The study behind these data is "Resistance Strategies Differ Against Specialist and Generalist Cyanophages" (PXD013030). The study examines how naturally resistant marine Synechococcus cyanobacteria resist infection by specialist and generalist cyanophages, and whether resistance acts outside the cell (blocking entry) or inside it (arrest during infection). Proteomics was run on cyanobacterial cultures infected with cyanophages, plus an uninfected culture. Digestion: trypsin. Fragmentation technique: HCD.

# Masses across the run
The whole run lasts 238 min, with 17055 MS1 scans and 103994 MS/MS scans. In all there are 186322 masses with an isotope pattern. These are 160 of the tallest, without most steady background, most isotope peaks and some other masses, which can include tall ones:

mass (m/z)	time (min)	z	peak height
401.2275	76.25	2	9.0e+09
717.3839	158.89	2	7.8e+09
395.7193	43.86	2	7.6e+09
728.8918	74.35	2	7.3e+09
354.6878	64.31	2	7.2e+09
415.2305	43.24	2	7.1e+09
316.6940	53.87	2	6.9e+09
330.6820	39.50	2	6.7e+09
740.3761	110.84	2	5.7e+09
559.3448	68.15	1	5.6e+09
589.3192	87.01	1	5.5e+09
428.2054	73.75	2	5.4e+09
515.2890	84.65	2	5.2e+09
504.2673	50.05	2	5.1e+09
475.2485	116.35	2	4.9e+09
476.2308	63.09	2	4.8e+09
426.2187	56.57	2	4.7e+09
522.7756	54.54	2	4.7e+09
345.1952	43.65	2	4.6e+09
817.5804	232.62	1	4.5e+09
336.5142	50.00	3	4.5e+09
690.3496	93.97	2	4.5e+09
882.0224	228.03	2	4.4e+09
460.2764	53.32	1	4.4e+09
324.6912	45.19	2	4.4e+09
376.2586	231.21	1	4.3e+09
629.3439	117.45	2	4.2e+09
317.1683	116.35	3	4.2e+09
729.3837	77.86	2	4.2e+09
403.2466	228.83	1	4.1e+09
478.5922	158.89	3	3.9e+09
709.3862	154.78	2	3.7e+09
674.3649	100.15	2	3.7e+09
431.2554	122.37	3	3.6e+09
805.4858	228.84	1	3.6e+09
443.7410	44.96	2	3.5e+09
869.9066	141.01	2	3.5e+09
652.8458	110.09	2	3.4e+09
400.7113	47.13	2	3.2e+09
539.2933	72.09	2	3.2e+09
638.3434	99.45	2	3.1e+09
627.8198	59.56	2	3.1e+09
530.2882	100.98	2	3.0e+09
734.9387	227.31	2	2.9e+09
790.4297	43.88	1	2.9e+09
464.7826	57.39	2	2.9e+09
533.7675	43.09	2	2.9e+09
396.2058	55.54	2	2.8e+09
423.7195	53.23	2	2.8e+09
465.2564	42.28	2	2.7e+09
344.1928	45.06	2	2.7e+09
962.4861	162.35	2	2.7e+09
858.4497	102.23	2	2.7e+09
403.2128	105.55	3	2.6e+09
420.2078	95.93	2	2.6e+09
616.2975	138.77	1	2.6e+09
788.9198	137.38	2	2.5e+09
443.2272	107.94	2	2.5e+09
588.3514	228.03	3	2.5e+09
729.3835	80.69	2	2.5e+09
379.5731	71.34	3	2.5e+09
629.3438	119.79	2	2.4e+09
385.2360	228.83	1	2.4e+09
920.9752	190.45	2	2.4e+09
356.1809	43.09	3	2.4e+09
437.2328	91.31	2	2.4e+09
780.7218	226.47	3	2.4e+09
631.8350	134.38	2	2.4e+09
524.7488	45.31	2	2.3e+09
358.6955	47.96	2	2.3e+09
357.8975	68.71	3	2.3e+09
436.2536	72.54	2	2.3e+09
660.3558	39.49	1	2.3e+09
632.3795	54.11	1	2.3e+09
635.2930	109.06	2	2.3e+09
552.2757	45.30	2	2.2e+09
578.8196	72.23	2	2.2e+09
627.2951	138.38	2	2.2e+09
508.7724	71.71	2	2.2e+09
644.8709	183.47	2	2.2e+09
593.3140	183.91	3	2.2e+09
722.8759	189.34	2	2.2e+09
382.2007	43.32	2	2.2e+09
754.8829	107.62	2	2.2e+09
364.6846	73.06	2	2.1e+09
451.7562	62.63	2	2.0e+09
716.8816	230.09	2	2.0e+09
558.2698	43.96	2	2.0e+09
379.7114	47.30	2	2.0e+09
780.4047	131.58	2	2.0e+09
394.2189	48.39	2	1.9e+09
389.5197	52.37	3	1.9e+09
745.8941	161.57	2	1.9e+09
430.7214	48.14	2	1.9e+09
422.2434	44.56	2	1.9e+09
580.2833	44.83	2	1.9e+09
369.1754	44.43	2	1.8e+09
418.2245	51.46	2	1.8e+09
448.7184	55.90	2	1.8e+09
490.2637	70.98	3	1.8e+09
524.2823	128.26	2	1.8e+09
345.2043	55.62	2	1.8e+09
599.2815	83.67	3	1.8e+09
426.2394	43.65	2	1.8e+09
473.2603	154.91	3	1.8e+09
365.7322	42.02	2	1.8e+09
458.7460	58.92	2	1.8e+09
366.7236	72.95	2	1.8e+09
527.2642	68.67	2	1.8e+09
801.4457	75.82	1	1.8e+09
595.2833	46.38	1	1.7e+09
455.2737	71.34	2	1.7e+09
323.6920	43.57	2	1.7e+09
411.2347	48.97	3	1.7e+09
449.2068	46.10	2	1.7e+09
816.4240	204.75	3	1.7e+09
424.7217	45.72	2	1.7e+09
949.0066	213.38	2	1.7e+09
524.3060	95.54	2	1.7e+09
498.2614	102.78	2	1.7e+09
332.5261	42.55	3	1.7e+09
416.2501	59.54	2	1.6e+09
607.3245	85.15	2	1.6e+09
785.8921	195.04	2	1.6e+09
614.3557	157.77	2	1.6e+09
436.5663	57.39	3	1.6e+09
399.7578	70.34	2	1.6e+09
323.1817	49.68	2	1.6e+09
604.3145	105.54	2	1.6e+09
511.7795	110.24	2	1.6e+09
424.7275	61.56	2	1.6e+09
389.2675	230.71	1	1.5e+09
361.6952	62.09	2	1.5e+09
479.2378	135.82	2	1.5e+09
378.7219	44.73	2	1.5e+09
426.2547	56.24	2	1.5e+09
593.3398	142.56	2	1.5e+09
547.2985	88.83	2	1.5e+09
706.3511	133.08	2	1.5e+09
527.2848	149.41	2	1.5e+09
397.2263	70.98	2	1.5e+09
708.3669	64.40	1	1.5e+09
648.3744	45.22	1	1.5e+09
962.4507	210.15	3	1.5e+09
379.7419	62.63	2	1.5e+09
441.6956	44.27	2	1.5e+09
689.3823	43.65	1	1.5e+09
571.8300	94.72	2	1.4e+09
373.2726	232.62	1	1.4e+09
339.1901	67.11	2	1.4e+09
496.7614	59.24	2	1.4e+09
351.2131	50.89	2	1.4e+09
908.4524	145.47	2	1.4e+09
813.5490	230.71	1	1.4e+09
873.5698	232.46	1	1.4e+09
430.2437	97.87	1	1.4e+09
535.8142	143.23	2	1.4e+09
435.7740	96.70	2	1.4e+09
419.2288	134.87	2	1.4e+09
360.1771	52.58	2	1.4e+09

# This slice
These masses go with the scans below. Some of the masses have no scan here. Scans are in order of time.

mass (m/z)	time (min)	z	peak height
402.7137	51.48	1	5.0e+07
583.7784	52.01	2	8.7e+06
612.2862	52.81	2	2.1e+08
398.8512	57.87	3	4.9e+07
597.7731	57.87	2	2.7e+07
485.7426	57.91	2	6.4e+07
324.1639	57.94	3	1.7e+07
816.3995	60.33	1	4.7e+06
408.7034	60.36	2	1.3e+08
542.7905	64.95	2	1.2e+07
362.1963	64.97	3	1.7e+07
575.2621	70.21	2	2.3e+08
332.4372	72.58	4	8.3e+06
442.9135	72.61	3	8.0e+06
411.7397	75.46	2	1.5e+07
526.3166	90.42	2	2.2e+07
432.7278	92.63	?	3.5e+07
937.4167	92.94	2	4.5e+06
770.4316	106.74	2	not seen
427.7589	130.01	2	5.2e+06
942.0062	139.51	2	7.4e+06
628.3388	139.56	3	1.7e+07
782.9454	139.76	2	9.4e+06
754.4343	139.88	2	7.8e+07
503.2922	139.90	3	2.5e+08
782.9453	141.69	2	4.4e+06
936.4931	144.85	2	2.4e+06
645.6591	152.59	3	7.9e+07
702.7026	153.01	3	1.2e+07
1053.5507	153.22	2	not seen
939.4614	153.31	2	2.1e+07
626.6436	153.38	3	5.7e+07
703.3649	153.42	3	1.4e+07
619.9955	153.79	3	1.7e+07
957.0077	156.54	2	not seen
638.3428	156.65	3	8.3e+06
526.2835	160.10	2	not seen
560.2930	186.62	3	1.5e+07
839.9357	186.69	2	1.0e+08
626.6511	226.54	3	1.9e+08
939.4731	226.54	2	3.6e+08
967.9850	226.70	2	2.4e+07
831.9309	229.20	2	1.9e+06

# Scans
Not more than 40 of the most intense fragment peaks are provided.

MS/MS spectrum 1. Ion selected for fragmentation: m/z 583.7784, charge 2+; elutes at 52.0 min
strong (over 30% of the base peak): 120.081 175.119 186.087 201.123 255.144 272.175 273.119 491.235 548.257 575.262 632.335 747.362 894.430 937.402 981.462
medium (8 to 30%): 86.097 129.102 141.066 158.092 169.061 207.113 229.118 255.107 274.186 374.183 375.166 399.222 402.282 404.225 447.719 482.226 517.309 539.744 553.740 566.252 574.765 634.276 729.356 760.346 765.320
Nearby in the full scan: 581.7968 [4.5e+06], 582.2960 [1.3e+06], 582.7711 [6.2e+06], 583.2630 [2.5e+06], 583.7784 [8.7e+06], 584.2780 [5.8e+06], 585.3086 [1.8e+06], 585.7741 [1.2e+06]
Labelled peaks:
y1 +R: 175.119
y2 +V: 274.186
y3 +K: 402.282
y4 +D: 517.309
y5 +D: 632.335
y6 +D: 747.362
y6²⁺: 374.183
y7 +F: 894.430
y7²⁺: 447.719
y8 +S: 981.462
y8²⁺: 491.235
y9²⁺ +N: 548.257
b2 +AN: 186.087
b3 +S: 273.119
y6-H2O: 729.356
y8-H2O²⁺: 482.226
y9-NH3²⁺: 539.744
b2-NH3: 169.061
b3-H2O: 255.107
a2: 158.092
precursor-H2O²⁺: 574.765
precursor-NH3²⁺: 575.262
imm F: 120.081
Peptide candidates:
  ANSFDDDKVR, 90%

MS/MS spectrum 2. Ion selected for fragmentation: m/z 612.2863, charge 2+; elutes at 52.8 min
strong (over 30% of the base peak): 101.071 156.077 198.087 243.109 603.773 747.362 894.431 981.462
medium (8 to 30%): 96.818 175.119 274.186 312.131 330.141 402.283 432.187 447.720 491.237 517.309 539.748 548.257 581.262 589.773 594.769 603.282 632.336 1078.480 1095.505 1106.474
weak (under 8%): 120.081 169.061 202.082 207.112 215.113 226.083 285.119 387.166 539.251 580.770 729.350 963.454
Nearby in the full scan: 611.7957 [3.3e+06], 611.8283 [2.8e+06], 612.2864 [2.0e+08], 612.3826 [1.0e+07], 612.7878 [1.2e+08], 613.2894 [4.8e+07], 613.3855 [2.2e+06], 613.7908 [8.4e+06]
Relative to scan 1, the neutral mass is about 57.02 Da heavier. The peaks in common include scan 1's y4, y5, y6, y7, y7²⁺, y8, y8²⁺ and y9²⁺. Shifted by that mass: that scan's b2 to 243.109, b3 to 330.141.
Labelled peaks:
y1 +R: 175.119
y2 +V: 274.186
y3 +K: 402.283
y4 +D: 517.309
y5 +D: 632.336
y6 +D: 747.362
y7 +F: 894.431
y7²⁺: 447.720
y8 +S: 981.462
y8²⁺: 491.237
y9 +N: 1095.505
y9²⁺: 548.257
b2 +[Carbamidomethyl]-AN: 243.109
b3 +S: 330.141
y6-H2O: 729.350
y8-H2O: 963.454
y9-NH3: 1078.480
y9-H2O²⁺: 539.251
y9-NH3²⁺: 539.748
b2-NH3: 226.083
b3-H2O: 312.131
a1: 101.071
a2: 215.113
precursor-H2O²⁺: 603.282
precursor-NH3²⁺: 603.773
internal NS: 202.082
imm F: 120.081
Peptide candidates:
  [Carbamidomethyl]-ANSFDDDKVR, 80%

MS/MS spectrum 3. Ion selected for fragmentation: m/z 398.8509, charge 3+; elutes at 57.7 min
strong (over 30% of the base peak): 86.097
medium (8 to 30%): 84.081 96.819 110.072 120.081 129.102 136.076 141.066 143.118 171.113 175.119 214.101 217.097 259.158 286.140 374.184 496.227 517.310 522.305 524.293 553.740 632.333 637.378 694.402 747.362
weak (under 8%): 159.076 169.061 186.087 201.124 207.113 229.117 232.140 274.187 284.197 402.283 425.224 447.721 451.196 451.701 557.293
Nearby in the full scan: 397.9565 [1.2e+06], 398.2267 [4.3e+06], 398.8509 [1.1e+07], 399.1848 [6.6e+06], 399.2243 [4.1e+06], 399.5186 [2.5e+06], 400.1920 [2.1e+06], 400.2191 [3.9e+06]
Relative to scan 1, this peptide measures about 27.99 Da heavier. The peaks in common include scan 1's y1, y2, y3, y4, y5, y6, y6²⁺ and y7²⁺.
Labelled peaks:
y1 +R: 175.119
y2 +V: 274.187
y3 +K: 402.283
y4 +D: 517.310
y4²⁺: 259.158
y5 +D: 632.333
y6 +D: 747.362
y6²⁺: 374.184
y7²⁺ +F: 447.721
b2 +AN: 186.087
y8-H2O²⁺: 496.227
y9-NH3²⁺: 553.740
b2-NH3: 169.061
imm K-NH3: 84.081
imm F: 120.081
Peptide candidates:
  ANS[Formyl]FDDDKVR, 90%

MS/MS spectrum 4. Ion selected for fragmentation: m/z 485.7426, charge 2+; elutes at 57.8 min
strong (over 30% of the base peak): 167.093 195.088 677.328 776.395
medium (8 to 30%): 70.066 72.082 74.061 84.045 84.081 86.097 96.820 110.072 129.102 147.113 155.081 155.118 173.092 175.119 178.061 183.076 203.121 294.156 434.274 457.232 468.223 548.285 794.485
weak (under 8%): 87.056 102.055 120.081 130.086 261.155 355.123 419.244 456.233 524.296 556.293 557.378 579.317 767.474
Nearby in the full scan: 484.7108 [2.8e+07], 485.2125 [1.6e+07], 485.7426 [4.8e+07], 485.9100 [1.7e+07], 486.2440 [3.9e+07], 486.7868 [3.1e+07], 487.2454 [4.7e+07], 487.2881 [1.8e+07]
Labelled peaks:
y1 +R: 175.119
y3 +MI: 419.244
y4 +E: 548.285
y5 +E: 677.328
y6 +V: 776.395
y7²⁺ +H: 457.232
b2 +GH: 195.088
b3 +V: 294.156
a2: 167.093
imm V: 72.082
imm E-H2O: 84.045
imm L/I: 86.097
imm E: 102.055
imm H: 110.072
Peptide candidates:
  GHVEEMIR, 99%

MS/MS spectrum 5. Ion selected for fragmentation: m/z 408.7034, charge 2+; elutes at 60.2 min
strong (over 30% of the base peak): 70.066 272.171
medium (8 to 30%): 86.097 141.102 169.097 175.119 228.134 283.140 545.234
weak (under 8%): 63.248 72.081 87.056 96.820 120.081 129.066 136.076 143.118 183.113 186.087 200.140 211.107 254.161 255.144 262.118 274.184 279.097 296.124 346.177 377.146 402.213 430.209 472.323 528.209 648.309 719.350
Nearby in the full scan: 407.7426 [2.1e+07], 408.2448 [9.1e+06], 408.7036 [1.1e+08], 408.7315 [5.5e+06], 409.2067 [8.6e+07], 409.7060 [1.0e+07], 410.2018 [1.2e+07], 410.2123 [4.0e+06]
Labelled peaks:
y1 +R: 175.119
y2 +P: 272.171
y5 +NFD: 648.309
y6 +A: 719.350
b2 +PA: 169.097
b3 +N: 283.140
b4 +F: 430.209
b5 +D: 545.234
y2-H2O: 254.161
b5-NH3: 528.209
a2: 141.102
a3: 255.144
a4: 402.213
internal AN: 186.087
internal NF: 262.118
internal NFD: 377.146
imm P: 70.066
imm N: 87.056
imm F: 120.081
Peptide candidates:
  PANFDPR, 99%

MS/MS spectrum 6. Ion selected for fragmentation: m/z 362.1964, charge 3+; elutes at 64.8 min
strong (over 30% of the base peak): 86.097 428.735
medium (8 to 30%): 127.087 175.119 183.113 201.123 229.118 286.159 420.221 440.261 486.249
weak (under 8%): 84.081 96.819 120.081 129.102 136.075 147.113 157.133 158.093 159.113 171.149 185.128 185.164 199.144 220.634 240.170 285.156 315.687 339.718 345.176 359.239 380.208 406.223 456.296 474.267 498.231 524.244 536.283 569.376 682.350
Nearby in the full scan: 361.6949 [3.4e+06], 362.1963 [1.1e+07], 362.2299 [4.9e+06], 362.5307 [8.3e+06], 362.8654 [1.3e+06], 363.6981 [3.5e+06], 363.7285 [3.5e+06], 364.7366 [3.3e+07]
Labelled peaks:
y1 +R: 175.119
y3 +AL: 359.239
y4 +D: 474.267
y5²⁺ +R: 315.687
y6²⁺ +E: 380.208
y7²⁺ +P: 428.735
y7³⁺: 286.159
y8²⁺ +D: 486.249
b2 +ID: 229.118
y1-NH3: 158.093
y7-NH3²⁺: 420.221
a2: 201.123
internal AL-CO: 157.133
internal AL: 185.128
internal DPER: 498.231
internal PERDAL: 682.350
imm L/I: 86.097
Peptide candidates:
  IDPERDALR, 99%

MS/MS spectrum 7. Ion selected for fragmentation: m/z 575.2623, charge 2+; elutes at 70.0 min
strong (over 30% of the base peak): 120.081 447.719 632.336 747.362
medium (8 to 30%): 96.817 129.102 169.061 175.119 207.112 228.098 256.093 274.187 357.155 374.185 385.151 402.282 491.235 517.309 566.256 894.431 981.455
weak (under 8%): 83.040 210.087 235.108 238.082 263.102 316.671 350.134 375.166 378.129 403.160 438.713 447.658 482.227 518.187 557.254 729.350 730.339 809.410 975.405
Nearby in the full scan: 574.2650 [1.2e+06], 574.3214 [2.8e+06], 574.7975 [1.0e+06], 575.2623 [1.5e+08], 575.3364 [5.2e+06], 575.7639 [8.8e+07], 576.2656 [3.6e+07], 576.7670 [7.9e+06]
Compared with scan 1, this peptide measures about 17.03 Da lighter. Shared peaks include that scan's y4, y5, y6, y6²⁺, y7, y7²⁺, y8 and y8²⁺. Moved by the same mass: scan 1's b2 to 169.061, b3 to 256.093.
Labelled peaks:
y1 +R: 175.119
y2 +V: 274.187
y3 +K: 402.282
y4 +D: 517.309
y5 +D: 632.336
y5²⁺: 316.671
y6 +D: 747.362
y6²⁺: 374.185
y7 +F: 894.431
y7²⁺: 447.719
y8 +S: 981.455
y8²⁺: 491.235
b2 +AN[Ammonia-loss]: 169.061
b3 +S: 256.093
b4 +F: 403.160
b5 +D: 518.187
b9: 975.405
y6-H2O: 729.350
y6-NH3: 730.339
y7-H2O²⁺: 438.713
y8-H2O²⁺: 482.227
b3-H2O: 238.082
b4-H2O: 385.151
a3: 228.098
a4: 375.166
precursor-H2O²⁺: 566.256
internal SF-CO: 207.112
internal SF: 235.108
internal FD: 263.102
internal SFD: 350.134
internal FDD: 378.129
imm F: 120.081
Peptide candidates:
  AN[Ammonia-loss]SFDDDKVR, 75%

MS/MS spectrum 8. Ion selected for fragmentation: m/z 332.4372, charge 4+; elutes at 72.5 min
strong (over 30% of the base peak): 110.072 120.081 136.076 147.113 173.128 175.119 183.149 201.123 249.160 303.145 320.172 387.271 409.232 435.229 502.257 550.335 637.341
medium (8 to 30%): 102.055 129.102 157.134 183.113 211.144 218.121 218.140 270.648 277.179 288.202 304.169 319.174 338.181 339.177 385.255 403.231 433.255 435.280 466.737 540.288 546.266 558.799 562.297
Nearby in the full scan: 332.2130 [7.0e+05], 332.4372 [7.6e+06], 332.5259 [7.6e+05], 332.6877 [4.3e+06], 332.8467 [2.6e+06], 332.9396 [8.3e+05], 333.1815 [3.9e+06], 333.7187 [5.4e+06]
Labelled peaks:
y1 +R: 175.119
y3 +LD: 403.231
y4 +H: 540.288
y4²⁺: 270.648
y5 +P: 637.341
y5²⁺: 319.174
y8²⁺ +TGH: 466.737
y9²⁺ +A: 502.257
y10²⁺ +L: 558.799
b2 +IP: 211.144
a2: 183.149
imm H: 110.072
Peptide candidates:
  IPLATGHPHLDR, 99%

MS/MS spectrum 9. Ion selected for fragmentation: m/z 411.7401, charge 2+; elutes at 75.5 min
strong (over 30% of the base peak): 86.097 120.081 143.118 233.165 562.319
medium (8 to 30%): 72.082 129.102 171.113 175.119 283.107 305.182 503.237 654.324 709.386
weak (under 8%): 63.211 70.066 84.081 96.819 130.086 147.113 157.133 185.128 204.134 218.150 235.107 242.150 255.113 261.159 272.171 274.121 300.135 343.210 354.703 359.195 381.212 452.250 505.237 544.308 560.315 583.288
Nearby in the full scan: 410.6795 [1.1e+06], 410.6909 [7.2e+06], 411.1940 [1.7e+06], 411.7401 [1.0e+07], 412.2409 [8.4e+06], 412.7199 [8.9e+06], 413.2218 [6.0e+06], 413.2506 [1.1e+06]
Labelled peaks:
y1 +K: 147.113
y2 +G: 204.134
y3 +T: 305.182
y6 +GTV: 562.319
y7 +F: 709.386
b2 +LF: 261.159
y1-H2O: 129.102
y1-NH3: 130.086
y6-H2O: 544.308
a2: 233.165
internal GTVT: 359.195
imm V: 72.082
imm K-NH3: 84.081
imm L/I: 86.097
imm F: 120.081
Peptide candidates:
  LFGTVTGK, 99%
Another precursor seems to contribute: GLAMAYAK (2+), giving b2 171.113, y2 218.150, b3 242.150, y3 381.212, y4 452.250, y5 583.288, y6 654.324

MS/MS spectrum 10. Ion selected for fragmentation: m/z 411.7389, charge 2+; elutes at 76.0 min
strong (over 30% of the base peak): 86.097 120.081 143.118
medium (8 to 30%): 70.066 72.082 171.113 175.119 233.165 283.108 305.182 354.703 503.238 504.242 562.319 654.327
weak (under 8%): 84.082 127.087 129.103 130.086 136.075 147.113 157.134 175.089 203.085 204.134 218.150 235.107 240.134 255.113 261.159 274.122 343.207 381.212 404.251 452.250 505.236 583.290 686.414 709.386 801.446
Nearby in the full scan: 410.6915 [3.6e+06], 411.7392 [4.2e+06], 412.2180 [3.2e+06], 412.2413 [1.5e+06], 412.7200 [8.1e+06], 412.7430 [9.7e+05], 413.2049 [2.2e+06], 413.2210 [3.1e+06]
Same precursor as scan 9 and at about the same time. The peaks in common include scan 9's b2, y1, y2, y3, y6 and y7.
Labelled peaks:
y1 +K: 147.113
y2 +G: 204.134
y3 +T: 305.182
y4 +V: 404.251
y6 +GT: 562.319
y7 +F: 709.386
b2 +LF: 261.159
y1-H2O: 129.103
y1-NH3: 130.086
a2: 233.165
imm V: 72.082
imm K-NH3: 84.082
imm L/I: 86.097
imm F: 120.081
Peptide candidates:
  LFGTVTGK, 99%
Another precursor seems to contribute: GLAMAYAK (2+), giving b2 171.113, y2 218.150, y3 381.212, y4 452.250, y5 583.290, y6 654.327

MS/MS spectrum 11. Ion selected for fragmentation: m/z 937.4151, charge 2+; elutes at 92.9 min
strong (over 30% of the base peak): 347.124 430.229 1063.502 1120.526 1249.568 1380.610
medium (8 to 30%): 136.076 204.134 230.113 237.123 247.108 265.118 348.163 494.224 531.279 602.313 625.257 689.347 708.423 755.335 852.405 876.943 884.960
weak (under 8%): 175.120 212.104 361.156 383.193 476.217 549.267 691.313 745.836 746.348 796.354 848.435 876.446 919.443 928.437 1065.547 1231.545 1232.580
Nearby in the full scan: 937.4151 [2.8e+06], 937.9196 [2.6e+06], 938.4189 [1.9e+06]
Labelled peaks:
y2 +GK: 204.134
y4 +PE: 430.229
y5 +T: 531.279
y6 +A: 602.313
y7 +S: 689.347
y8 +Y: 852.405
y10 +PN: 1063.502
y11 +G: 1120.526
y12 +E: 1249.568
y13 +M: 1380.610
b2 +YT: 265.118
b4 +TQ: 494.224
y14-H2O²⁺: 745.836
y15-H2O²⁺: 796.354
b2-H2O: 247.108
b4-H2O: 476.217
a2: 237.123
internal PN: 212.104
internal TQ: 230.113
internal TQM: 361.156
imm Y: 136.076
Peptide candidates:
  YTTQMEGPNYSATPEGK, 99%

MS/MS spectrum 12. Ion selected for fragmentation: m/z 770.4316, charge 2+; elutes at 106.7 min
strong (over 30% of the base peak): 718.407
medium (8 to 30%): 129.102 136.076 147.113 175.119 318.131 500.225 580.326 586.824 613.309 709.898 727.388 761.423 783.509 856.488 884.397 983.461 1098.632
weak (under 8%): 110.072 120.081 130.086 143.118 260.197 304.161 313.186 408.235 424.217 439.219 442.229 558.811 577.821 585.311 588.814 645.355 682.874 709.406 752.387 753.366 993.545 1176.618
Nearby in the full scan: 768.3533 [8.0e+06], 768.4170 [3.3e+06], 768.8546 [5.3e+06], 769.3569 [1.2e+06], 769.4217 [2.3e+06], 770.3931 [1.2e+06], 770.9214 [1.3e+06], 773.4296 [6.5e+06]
Labelled peaks:
y1 +K: 147.113
y2 +L: 260.197
y8: 783.509
y10 +PW[Dioxidation]: 1098.632
b5: 442.229
y1-H2O: 129.102
y1-NH3: 130.086
y14-NH3²⁺: 718.407
b5-H2O: 424.217
precursor-H2O²⁺: 761.423
Peptide candidates:
  SGPVTPW[Dioxidation]GKPALGLK, 40%

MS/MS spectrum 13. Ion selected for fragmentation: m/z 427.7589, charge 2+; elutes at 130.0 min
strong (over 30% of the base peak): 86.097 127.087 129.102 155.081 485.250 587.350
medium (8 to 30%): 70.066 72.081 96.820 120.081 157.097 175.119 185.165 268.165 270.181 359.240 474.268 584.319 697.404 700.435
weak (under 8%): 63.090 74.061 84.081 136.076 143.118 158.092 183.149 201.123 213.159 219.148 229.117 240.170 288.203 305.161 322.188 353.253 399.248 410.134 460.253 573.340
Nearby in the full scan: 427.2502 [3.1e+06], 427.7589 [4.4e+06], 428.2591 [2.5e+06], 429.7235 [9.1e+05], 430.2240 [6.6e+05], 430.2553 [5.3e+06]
Labelled peaks:
y1 +R: 175.119
y2 +L: 288.203
y3 +A: 359.240
y4 +D: 474.268
y5 +L: 587.350
y6 +L: 700.435
y7²⁺ +P: 399.248
b2 +GP: 155.081
b3 +L: 268.165
y1-NH3: 158.092
a2: 127.087
a3: 240.170
internal LD-CO: 201.123
internal LD: 229.117
imm P: 70.066
imm L/I: 86.097
Peptide candidates:
  GPLLDALR, 99%
Another precursor seems to contribute: GVIVYFR (2+), giving b2 157.097, b3 270.181, y2 322.188, y3 485.250, y4 584.319, y5 697.404

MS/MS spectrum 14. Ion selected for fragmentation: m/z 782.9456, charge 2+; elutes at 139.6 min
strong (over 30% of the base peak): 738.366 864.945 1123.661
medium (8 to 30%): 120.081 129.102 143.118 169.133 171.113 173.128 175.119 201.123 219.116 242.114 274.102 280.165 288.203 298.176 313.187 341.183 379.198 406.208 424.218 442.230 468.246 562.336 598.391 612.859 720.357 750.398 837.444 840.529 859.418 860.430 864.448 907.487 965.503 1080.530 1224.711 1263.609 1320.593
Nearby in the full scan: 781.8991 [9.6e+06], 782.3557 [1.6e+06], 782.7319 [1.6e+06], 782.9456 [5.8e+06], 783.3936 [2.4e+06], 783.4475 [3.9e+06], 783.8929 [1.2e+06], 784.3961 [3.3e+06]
Labelled peaks:
y6: 598.391
y8 +GK[Carbamidomethyl]: 840.529
y10 +PW: 1123.661
y10²⁺: 562.336
y11 +T: 1224.711
y11²⁺: 612.859
b3 +SGP: 242.114
b4 +V: 341.183
b5 +T: 442.230
y1-H2O: 129.102
b5-H2O: 424.218
a4: 313.187
internal PVT-H2O: 280.165
internal PVT: 298.176
Peptide candidates:
  SGPVTPWGK[Carbamidomethyl]PALGLK, 40%

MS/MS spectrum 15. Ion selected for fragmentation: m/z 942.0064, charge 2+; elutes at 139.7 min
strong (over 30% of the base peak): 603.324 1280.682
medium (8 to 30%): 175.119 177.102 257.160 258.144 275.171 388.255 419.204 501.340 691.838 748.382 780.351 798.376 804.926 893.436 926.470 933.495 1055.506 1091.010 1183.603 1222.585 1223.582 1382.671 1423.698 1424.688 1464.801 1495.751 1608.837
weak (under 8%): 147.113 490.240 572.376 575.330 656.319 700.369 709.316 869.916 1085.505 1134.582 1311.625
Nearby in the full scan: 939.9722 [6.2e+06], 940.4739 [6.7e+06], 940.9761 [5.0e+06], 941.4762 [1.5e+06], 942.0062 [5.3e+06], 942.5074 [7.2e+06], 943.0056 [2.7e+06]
Labelled peaks:
y1 +K: 147.113
y2 +Q: 275.171
y3 +L: 388.255
y4 +L: 501.340
y5 +A: 572.376
y11: 1280.682
y13 +AL: 1464.801
b3 +RFD: 419.204
b4 +A: 490.240
b5 +L: 603.324
b8 +PPE: 926.470
b9 +E: 1055.506
b11 +QQ: 1311.625
b11²⁺: 656.319
b12 +A: 1382.671
b12²⁺: 691.838
b13 +L: 1495.751
b13²⁺: 748.382
b14 +L: 1608.837
b14²⁺: 804.926
y2-H2O: 257.160
y2-NH3: 258.144
a5: 575.330
precursor-NH3²⁺: 933.495
internal PPEEQQ: 709.316
Peptide candidates:
  RFDALPPEEQQALLQK, 99%

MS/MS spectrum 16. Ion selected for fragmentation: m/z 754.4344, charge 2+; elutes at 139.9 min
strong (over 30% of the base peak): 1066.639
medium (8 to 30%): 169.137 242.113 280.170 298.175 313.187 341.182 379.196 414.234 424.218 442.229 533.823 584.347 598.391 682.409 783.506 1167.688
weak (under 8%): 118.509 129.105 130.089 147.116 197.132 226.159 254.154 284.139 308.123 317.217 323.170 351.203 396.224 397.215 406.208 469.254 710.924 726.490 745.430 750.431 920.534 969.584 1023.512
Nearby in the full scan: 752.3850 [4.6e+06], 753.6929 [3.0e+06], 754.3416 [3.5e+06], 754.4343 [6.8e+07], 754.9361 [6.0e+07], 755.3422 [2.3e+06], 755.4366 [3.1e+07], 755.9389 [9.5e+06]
Labelled peaks:
y3 +GLK: 317.217
y6 +PAL: 598.391
y7 +K: 726.490
y8 +G: 783.506
y9 +W: 969.584
y10 +P: 1066.639
y10²⁺: 533.823
y11 +T: 1167.688
y11²⁺: 584.347
y13²⁺ +PV: 682.409
y14²⁺ +G: 710.924
b3 +SGP: 242.113
b4 +V: 341.182
b5 +T: 442.229
b4-H2O: 323.170
b5-H2O: 424.218
a4: 313.187
a5: 414.234
precursor-H2O²⁺: 745.430
internal PW: 284.139
internal PVT: 298.175
internal PWGK: 469.254
Peptide candidates:
  SGPVTPWGKPALGLK, 99%

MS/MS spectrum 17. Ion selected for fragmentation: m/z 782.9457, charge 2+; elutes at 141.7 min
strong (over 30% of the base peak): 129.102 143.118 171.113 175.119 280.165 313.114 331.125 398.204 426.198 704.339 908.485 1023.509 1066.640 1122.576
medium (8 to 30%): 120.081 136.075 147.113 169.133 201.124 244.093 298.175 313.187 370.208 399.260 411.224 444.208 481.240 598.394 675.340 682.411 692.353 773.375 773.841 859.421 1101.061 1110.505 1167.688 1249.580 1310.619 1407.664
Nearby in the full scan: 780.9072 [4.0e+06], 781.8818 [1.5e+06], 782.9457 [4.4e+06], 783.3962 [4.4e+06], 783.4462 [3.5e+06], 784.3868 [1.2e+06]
Labelled peaks:
y1 +K: 147.113
y6: 598.394
y10: 1066.640
y11 +T: 1167.688
y13²⁺ +PV: 682.411
b4: 398.204
y1-H2O: 129.102
b5-H2O: 481.240
a4: 370.208
internal PVT-H2O: 280.165
internal PVT: 298.175
Peptide candidates:
  [Carbamidomethyl]-SGPVTPWGKPALGLK, 35%

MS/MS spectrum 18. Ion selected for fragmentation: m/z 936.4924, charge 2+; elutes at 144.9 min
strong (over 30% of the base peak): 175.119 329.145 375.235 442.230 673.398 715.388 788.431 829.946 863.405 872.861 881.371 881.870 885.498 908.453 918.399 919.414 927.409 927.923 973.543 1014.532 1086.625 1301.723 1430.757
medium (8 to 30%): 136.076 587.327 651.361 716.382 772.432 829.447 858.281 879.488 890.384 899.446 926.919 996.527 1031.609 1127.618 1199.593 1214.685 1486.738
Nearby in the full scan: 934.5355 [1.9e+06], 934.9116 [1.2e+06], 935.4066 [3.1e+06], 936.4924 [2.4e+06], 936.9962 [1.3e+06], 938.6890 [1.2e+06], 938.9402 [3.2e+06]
Labelled peaks:
y1 +R: 175.119
y3 +TV: 375.235
y6 +GQI: 673.398
y7 +D: 788.431
y8 +K[Carbamidomethyl]: 973.543
y9 +L: 1086.625
y10 +Q: 1214.685
y11 +S: 1301.723
y11²⁺: 651.361
y12 +E: 1430.757
y13²⁺ +L: 772.432
y14²⁺ +N: 829.447
b3 +DVN: 329.145
b4 +L: 442.230
b8: 899.446
b10 +K[Carbamidomethyl]D: 1199.593
y14²⁺ M+1: 829.946
Peptide candidates:
  DVNLESQLK[Carbamidomethyl]DGQITVR, 90%

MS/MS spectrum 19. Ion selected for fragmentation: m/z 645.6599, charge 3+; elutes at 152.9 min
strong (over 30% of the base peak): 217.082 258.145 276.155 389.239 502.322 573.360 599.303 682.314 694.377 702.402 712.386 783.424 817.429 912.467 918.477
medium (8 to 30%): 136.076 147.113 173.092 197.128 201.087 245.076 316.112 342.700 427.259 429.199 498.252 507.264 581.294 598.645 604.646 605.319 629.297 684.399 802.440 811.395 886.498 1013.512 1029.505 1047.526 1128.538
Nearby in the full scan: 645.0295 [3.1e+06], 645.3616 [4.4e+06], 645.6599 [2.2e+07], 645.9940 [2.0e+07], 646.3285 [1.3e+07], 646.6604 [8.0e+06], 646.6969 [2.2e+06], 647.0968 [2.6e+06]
Labelled peaks:
y1 +K: 147.113
y2 +E: 276.155
y3 +I: 389.239
y4 +L: 502.322
y5 +A: 573.360
y6 +E: 702.402
y8 +TD: 918.477
y9 +E: 1047.526
b2 +AT: 173.092
y2-H2O: 258.145
y6-H2O: 684.399
y6-H2O²⁺: 342.700
y9-H2O: 1029.505
internal AE: 201.087
internal TD: 217.082
internal DE: 245.076
internal DEA: 316.112
internal DEAL: 429.199
Peptide candidates:
  ATLM[Carbamidomethyl]ETIAETDEALIEK, 35%
  ATLME[Carbamidomethyl]TIAETDEALIEK, 20%
  [Carbamidomethyl]-ATLMETIAETDEALIEK, 5%
The fragments leave the site open.

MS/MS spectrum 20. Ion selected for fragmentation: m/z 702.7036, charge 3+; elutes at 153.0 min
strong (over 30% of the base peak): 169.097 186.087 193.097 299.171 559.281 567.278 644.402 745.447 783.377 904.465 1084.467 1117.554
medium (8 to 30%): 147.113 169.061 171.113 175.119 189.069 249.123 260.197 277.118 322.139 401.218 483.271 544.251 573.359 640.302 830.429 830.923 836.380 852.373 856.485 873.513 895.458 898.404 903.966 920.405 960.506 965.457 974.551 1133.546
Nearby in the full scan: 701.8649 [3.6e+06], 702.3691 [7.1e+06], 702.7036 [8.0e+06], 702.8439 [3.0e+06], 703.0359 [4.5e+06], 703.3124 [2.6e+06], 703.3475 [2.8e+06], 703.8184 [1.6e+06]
Labelled peaks:
y1 +K: 147.113
y2 +L: 260.197
y5 +AEI: 573.359
y6 +A: 644.402
y7 +T: 745.447
y9 +TQ: 974.551
y16²⁺: 830.429
y17²⁺ +F: 903.966
y18²⁺ +L: 960.506
b2 +AN: 186.087
b3 +L: 299.171
y17-NH3²⁺: 895.458
b2-NH3: 169.061
internal FT: 249.123
y17²⁺ M+1: 904.465
Peptide candidates:
  ANLFTSHASTTTQTAAEILK isolated at M+1, 99%

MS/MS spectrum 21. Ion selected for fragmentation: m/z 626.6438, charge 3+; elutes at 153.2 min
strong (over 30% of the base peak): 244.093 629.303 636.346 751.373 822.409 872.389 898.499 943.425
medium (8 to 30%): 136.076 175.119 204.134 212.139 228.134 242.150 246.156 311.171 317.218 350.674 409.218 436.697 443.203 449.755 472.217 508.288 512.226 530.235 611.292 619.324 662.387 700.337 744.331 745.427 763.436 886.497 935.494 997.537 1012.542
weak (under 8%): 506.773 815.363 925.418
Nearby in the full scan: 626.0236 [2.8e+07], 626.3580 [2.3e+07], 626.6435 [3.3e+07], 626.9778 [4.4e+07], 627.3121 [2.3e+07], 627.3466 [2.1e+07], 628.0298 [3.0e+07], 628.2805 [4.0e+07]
Labelled peaks:
y1 +R: 175.119
y2 +A: 246.156
y3 +Y: 409.218
y4 +V: 508.288
y5 +Q: 636.346
y6 +D: 751.373
y7 +A: 822.409
y8 +L: 935.494
b4: 443.203
b5 +S: 530.235
b6 +V: 629.303
b7 +A: 700.337
b7²⁺: 350.674
b9 +GD: 872.389
b9²⁺: 436.697
b10 +A: 943.425
b10²⁺: 472.217
y5-NH3: 619.324
b5-H2O: 512.226
b6-H2O: 611.292
b10-H2O: 925.418
internal QV: 228.134
internal DQ: 244.093
imm Y: 136.076
Peptide candidates:
  HSFASVAGDALADQVYAR, 99%

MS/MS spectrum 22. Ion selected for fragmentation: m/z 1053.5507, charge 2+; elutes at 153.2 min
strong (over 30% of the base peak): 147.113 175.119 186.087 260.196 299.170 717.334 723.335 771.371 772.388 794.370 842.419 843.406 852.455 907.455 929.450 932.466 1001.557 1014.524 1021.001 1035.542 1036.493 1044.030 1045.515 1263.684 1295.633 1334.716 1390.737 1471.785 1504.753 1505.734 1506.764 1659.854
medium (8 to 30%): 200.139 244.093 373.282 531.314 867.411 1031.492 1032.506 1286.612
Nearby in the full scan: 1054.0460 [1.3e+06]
Labelled peaks:
y1 +K: 147.113
y2 +L: 260.196
y3 +I: 373.282
y12: 1263.684
y13 +A: 1334.716
y14 +H: 1471.785
y16 +TS: 1659.854
b2 +AN: 186.087
b3 +L: 299.170
b7: 771.371
b8 +A: 842.419
b9 +S: 929.450
precursor-H2O²⁺: 1044.030
Peptide candidates:
  ANLFTSHASTTTQTAAEILK isolated at M+1, 99%

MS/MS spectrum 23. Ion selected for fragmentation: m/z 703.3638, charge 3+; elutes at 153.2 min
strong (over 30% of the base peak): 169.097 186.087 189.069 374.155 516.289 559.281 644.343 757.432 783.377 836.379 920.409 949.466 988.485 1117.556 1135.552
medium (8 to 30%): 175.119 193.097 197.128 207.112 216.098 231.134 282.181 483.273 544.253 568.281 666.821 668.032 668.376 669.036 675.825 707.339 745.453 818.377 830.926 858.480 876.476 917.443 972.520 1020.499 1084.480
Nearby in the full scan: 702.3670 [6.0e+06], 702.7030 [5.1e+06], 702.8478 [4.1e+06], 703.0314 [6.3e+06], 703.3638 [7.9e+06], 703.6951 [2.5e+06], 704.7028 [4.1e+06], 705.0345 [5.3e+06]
Labelled peaks:
y7: 745.453
y16²⁺: 830.926
b2 +AN: 186.087
Peptide candidates:
  ANLFTSHASTTTQ[Deamidated]TAAEILK isolated at M+2, 40%
  ATKFPSFSQGLAQDPTTRR, 10%

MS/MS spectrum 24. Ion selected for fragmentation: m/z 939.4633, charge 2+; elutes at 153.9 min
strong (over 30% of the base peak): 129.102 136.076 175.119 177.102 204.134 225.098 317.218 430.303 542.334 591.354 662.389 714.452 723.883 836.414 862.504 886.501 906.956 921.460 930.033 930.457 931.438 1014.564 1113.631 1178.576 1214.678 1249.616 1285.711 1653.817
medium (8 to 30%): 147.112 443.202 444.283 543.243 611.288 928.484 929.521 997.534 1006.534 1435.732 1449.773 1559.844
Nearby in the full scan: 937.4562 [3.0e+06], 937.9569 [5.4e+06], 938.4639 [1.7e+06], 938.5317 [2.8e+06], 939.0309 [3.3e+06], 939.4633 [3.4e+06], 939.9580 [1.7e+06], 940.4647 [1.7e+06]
Labelled peaks:
y1 +R: 175.119
y9: 1006.534
y11 +GD: 1178.576
y12 +A: 1249.616
y14 +SV: 1435.732
y16 +FA: 1653.817
b2 +HS: 225.098
b4 +FA: 443.202
b6-H2O: 611.288
precursor-H2O²⁺: 930.457
imm Y: 136.076
Peptide candidates:
  HSFASVAGDALADQVYAR, 90%

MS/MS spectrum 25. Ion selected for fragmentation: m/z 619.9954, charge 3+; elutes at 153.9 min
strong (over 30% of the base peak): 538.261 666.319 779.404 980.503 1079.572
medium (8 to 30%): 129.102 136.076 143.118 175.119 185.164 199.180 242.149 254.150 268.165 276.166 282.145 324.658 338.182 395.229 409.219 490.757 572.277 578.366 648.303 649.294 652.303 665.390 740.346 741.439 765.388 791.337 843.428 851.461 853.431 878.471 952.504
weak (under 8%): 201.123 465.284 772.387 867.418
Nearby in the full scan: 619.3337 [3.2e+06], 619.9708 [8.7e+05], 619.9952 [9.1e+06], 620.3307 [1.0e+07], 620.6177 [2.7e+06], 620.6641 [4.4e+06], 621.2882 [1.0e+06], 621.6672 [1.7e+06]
Labelled peaks:
y1 +R: 175.119
y2 +Y: 338.182
y3 +A: 409.219
y4 +E: 538.261
y5 +Q: 666.319
y6 +L: 779.404
y7 +V: 878.471
b4: 465.284
b5 +L: 578.366
b8 +SGE: 851.461
b9 +E: 980.503
b9²⁺: 490.757
b10 +V: 1079.572
y5-H2O: 648.303
y5-NH3: 649.294
y5-H2O²⁺: 324.658
a2: 199.180
a9: 952.504
internal LS: 201.123
internal LQ: 242.149
imm Y: 136.076
Peptide candidates:
  ILTHLSGEEVLQEAYR, 99%

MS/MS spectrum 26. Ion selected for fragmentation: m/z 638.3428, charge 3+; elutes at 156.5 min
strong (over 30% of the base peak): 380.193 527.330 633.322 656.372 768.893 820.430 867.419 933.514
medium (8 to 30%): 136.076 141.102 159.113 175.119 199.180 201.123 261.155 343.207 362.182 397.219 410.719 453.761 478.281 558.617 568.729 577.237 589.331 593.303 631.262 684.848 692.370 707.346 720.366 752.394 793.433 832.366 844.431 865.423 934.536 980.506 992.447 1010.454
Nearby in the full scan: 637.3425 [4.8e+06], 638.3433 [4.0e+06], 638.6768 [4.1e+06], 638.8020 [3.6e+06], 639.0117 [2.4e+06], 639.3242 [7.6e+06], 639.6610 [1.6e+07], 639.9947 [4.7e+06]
Labelled peaks:
y2 +NK: 261.155
y5 +SQL: 589.331
y6 +Y: 752.394
y7 +D: 867.419
y8 +L: 980.506
b5: 593.303
b6 +V: 692.370
b7 +Q: 820.430
b7²⁺: 410.719
b8 +L: 933.514
a2: 199.180
imm Y: 136.076
Peptide candidates:
  LLDHNVQLLDYSQLNK, 99%
Another precursor seems to contribute: EIHPAFEADLHEALAPR (3+), giving y1 175.119, y3 343.207, b3 380.193, y5 527.330, y6 656.372, y7 793.433, b9 1010.454

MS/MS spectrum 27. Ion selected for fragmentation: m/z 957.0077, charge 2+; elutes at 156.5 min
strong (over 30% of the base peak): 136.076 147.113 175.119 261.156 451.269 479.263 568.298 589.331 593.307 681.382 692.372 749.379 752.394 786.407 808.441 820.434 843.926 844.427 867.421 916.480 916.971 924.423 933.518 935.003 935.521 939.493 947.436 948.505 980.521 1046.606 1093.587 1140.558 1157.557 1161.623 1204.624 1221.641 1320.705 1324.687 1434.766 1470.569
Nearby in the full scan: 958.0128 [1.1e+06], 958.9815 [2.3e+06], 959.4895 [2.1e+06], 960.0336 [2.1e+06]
Same neutral mass as scan 26, in a different charge state and at about the same time. Recurring here: scan 26's b6, b7, b8, y2, y5, y6, y7 and y8.
Labelled peaks:
y1 +K: 147.113
y2 +N: 261.156
y5 +SQL: 589.331
y6 +Y: 752.394
y7 +D: 867.421
y8 +L: 980.521
y9 +L: 1093.587
y10 +Q: 1221.641
y11 +V: 1320.705
y12 +N: 1434.766
y13²⁺ +H: 786.407
y14²⁺ +D: 843.926
b4: 479.263
b5 +N: 593.307
b6 +V: 692.372
b7 +Q: 820.434
b8 +L: 933.518
b9 +L: 1046.606
b10 +D: 1161.623
b11 +Y: 1324.687
y10-NH3: 1204.624
b8-NH3: 916.480
a4: 451.269
precursor-NH3²⁺: 948.505
imm Y: 136.076
y14²⁺ M+1: 844.427
Peptide candidates:
  LLDHNVQLLDYSQLNK, 99%

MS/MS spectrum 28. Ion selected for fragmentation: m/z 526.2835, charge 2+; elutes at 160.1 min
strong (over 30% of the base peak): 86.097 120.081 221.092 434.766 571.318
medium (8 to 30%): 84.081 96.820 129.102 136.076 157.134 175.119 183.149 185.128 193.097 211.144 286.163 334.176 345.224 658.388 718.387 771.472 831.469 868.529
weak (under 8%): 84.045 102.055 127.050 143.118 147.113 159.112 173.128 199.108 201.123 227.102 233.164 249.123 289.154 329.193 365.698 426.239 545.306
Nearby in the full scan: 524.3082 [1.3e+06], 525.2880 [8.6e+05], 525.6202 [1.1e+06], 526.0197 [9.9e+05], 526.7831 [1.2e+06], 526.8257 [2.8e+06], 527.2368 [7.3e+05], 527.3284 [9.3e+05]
Labelled peaks:
y1 +R: 175.119
y3 +IG: 345.224
y5 +PE: 571.318
y5²⁺: 286.163
y6 +F: 718.387
y7 +L: 831.469
b2 +GY: 221.092
b3 +L: 334.176
a2: 193.097
internal PE-CO: 199.108
internal PE: 227.102
imm E-H2O: 84.045
imm L/I: 86.097
imm E: 102.055
imm F: 120.081
imm Y: 136.076
Peptide candidates:
  GYLFPEIGR, 98%

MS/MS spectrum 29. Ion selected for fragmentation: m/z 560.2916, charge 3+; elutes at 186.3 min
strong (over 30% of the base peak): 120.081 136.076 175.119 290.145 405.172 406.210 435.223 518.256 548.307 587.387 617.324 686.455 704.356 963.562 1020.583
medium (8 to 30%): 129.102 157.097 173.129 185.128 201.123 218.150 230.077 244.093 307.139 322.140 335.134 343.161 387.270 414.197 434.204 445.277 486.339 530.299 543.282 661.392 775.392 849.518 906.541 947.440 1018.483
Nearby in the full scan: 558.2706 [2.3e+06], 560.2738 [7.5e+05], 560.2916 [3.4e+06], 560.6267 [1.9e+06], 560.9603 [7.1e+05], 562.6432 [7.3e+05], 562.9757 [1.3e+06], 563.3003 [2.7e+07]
Labelled peaks:
y1 +R: 175.119
y2 +D: 290.145
y3 +D: 405.172
y4 +L: 518.256
y5 +V: 617.324
y6 +S: 704.356
y7 +A: 775.392
y9 +GD: 947.440
y10 +A: 1018.483
b2 +IS: 201.123
b4 +YA: 435.223
b5 +L: 548.307
b6 +L: 661.392
b5-H2O: 530.299
a2: 173.129
internal AL: 185.128
internal AGD: 244.093
internal SYA: 322.140
imm Y: 136.076
Peptide candidates:
  ISYALLAGDASVLDDR, 99%

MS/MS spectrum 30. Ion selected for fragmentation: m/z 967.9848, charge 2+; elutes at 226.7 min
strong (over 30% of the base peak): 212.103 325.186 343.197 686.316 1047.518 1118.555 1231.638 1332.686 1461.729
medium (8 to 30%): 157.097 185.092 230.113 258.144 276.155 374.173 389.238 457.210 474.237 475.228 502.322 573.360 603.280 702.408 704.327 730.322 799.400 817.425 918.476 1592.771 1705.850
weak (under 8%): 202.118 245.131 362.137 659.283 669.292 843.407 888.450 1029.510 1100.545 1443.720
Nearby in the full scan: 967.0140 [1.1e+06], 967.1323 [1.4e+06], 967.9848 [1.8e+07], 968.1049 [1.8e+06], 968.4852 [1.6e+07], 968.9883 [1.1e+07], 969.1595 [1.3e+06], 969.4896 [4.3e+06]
Labelled peaks:
y2 +EK: 276.155
y3 +I: 389.238
y4 +L: 502.322
y5 +A: 573.360
y6 +E: 702.408
y8 +TD: 918.476
y9 +E: 1047.518
y11 +IA: 1231.638
y12 +T: 1332.686
y13 +E: 1461.729
y14 +M: 1592.771
y15 +L: 1705.850
b2 +[Carbamidomethyl]-AT: 230.113
b3 +L: 343.197
b4 +M: 474.237
b5 +E: 603.280
b6 +T: 704.327
b8 +IA: 888.450
y2-H2O: 258.144
y9-H2O: 1029.510
y13-H2O: 1443.720
b2-H2O: 212.103
b3-H2O: 325.186
b6-H2O: 686.316
b7-H2O: 799.400
a2: 202.118
internal LM: 245.131
internal MET: 362.137
internal LME: 374.173
Peptide candidates:
  [Carbamidomethyl]-ATLMETIAETDEALIEK, 75%

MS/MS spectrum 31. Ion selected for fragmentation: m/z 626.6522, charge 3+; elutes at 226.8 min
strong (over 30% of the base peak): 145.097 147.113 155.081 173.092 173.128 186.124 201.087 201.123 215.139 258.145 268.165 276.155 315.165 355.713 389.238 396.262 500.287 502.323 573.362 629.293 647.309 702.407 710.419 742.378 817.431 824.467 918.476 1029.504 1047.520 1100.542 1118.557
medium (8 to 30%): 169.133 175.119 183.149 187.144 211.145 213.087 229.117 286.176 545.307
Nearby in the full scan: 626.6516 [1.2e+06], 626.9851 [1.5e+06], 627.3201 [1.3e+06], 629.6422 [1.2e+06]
Labelled peaks:
y1 +K: 147.113
y2 +E: 276.155
y3 +I: 389.238
y4 +L: 502.323
y5 +A: 573.362
y6 +E: 702.407
y7 +D: 817.431
y8 +T: 918.476
y9 +E: 1047.520
y10 +A: 1118.557
b2 +AT: 173.092
b3 +L: 286.176
b6 +MET: 647.309
y2-H2O: 258.145
y9-H2O: 1029.504
y10-H2O: 1100.542
b2-H2O: 155.081
b3-H2O: 268.165
b6-H2O: 629.293
b7-H2O: 742.378
a2: 145.097
internal TL-CO: 187.144
internal AE: 201.087
internal TL: 215.139
Peptide candidates:
  ATLMETIAETDEALIEK, 99%

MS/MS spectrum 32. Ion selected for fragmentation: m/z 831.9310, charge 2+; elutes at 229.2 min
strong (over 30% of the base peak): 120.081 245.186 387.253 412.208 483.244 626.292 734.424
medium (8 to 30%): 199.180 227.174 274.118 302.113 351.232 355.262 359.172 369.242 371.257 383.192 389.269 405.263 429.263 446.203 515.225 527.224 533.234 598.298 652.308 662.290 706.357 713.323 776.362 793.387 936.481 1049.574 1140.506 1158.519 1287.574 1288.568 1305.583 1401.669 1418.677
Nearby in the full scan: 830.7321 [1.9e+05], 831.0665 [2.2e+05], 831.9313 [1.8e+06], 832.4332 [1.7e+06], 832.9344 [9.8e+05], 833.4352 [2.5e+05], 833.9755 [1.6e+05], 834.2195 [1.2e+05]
Labelled peaks:
y2 +LL: 245.186
b2 +DW: 302.113
b5 +GPA: 527.224
b6 +V: 626.292
b7 +S: 713.323
b11: 1158.519
b12 +F: 1305.583
b13 +L: 1418.677
y2-H2O: 227.174
b11-H2O: 1140.506
b12-H2O: 1287.574
b12-NH3: 1288.568
a2: 274.118
a6: 598.298
internal PFN: 359.172
internal SPFN: 446.203
internal PFNSFL: 706.357
imm F: 120.081
Peptide candidates:
  DWGPAVSPFNSFLLL, 99%

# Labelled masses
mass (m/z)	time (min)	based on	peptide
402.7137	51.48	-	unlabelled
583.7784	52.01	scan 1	ANSFDDDKVR
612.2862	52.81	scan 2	[Carbamidomethyl]-ANSFDDDKVR (uncertain)
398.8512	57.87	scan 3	ANS[Formyl]FDDDKVR
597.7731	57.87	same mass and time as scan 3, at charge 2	ANS[Formyl]FDDDKVR
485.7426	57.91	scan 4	GHVEEMIR
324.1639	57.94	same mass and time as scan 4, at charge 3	GHVEEMIR
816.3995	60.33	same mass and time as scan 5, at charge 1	PANFDPR
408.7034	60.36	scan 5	PANFDPR
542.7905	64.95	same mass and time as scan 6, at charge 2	IDPERDALR
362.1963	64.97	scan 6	IDPERDALR
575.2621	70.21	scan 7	AN[Ammonia-loss]SFDDDKVR (uncertain)
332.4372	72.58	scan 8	IPLATGHPHLDR
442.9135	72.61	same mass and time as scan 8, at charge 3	IPLATGHPHLDR
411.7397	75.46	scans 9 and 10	LFGTVTGK
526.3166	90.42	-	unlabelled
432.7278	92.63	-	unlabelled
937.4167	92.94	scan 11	YTTQMEGPNYSATPEGK
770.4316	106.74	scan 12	SGPVTPW[Dioxidation]GKPALGLK (only a guess)
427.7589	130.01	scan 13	GPLLDALR
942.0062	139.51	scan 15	RFDALPPEEQQALLQK
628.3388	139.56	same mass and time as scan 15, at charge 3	RFDALPPEEQQALLQK
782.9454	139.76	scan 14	SGPVTPWGK[Carbamidomethyl]PALGLK (only a guess)
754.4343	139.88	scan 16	SGPVTPWGKPALGLK
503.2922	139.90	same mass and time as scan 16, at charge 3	SGPVTPWGKPALGLK
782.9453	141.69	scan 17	[Carbamidomethyl]-SGPVTPWGKPALGLK (only a guess)
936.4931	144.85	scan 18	DVNLESQLK[Carbamidomethyl]DGQITVR
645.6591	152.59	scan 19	ATLM[Carbamidomethyl]ETIAETDEALIEK (only a guess)
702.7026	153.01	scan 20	ANLFTSHASTTTQTAAEILK isolated at M+1
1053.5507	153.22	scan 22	ANLFTSHASTTTQTAAEILK isolated at M+1
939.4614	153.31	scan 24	HSFASVAGDALADQVYAR
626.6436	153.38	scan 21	HSFASVAGDALADQVYAR
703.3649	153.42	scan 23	ANLFTSHASTTTQ[Deamidated]TAAEILK isolated at M+2 (only a guess)
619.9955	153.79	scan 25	ILTHLSGEEVLQEAYR
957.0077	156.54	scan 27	LLDHNVQLLDYSQLNK
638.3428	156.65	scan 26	LLDHNVQLLDYSQLNK
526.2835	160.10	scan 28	GYLFPEIGR
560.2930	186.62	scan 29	ISYALLAGDASVLDDR
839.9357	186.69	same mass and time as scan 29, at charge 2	ISYALLAGDASVLDDR
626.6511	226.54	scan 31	ATLMETIAETDEALIEK
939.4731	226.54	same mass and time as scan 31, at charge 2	ATLMETIAETDEALIEK
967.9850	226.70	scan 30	[Carbamidomethyl]-ATLMETIAETDEALIEK (uncertain)
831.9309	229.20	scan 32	DWGPAVSPFNSFLLL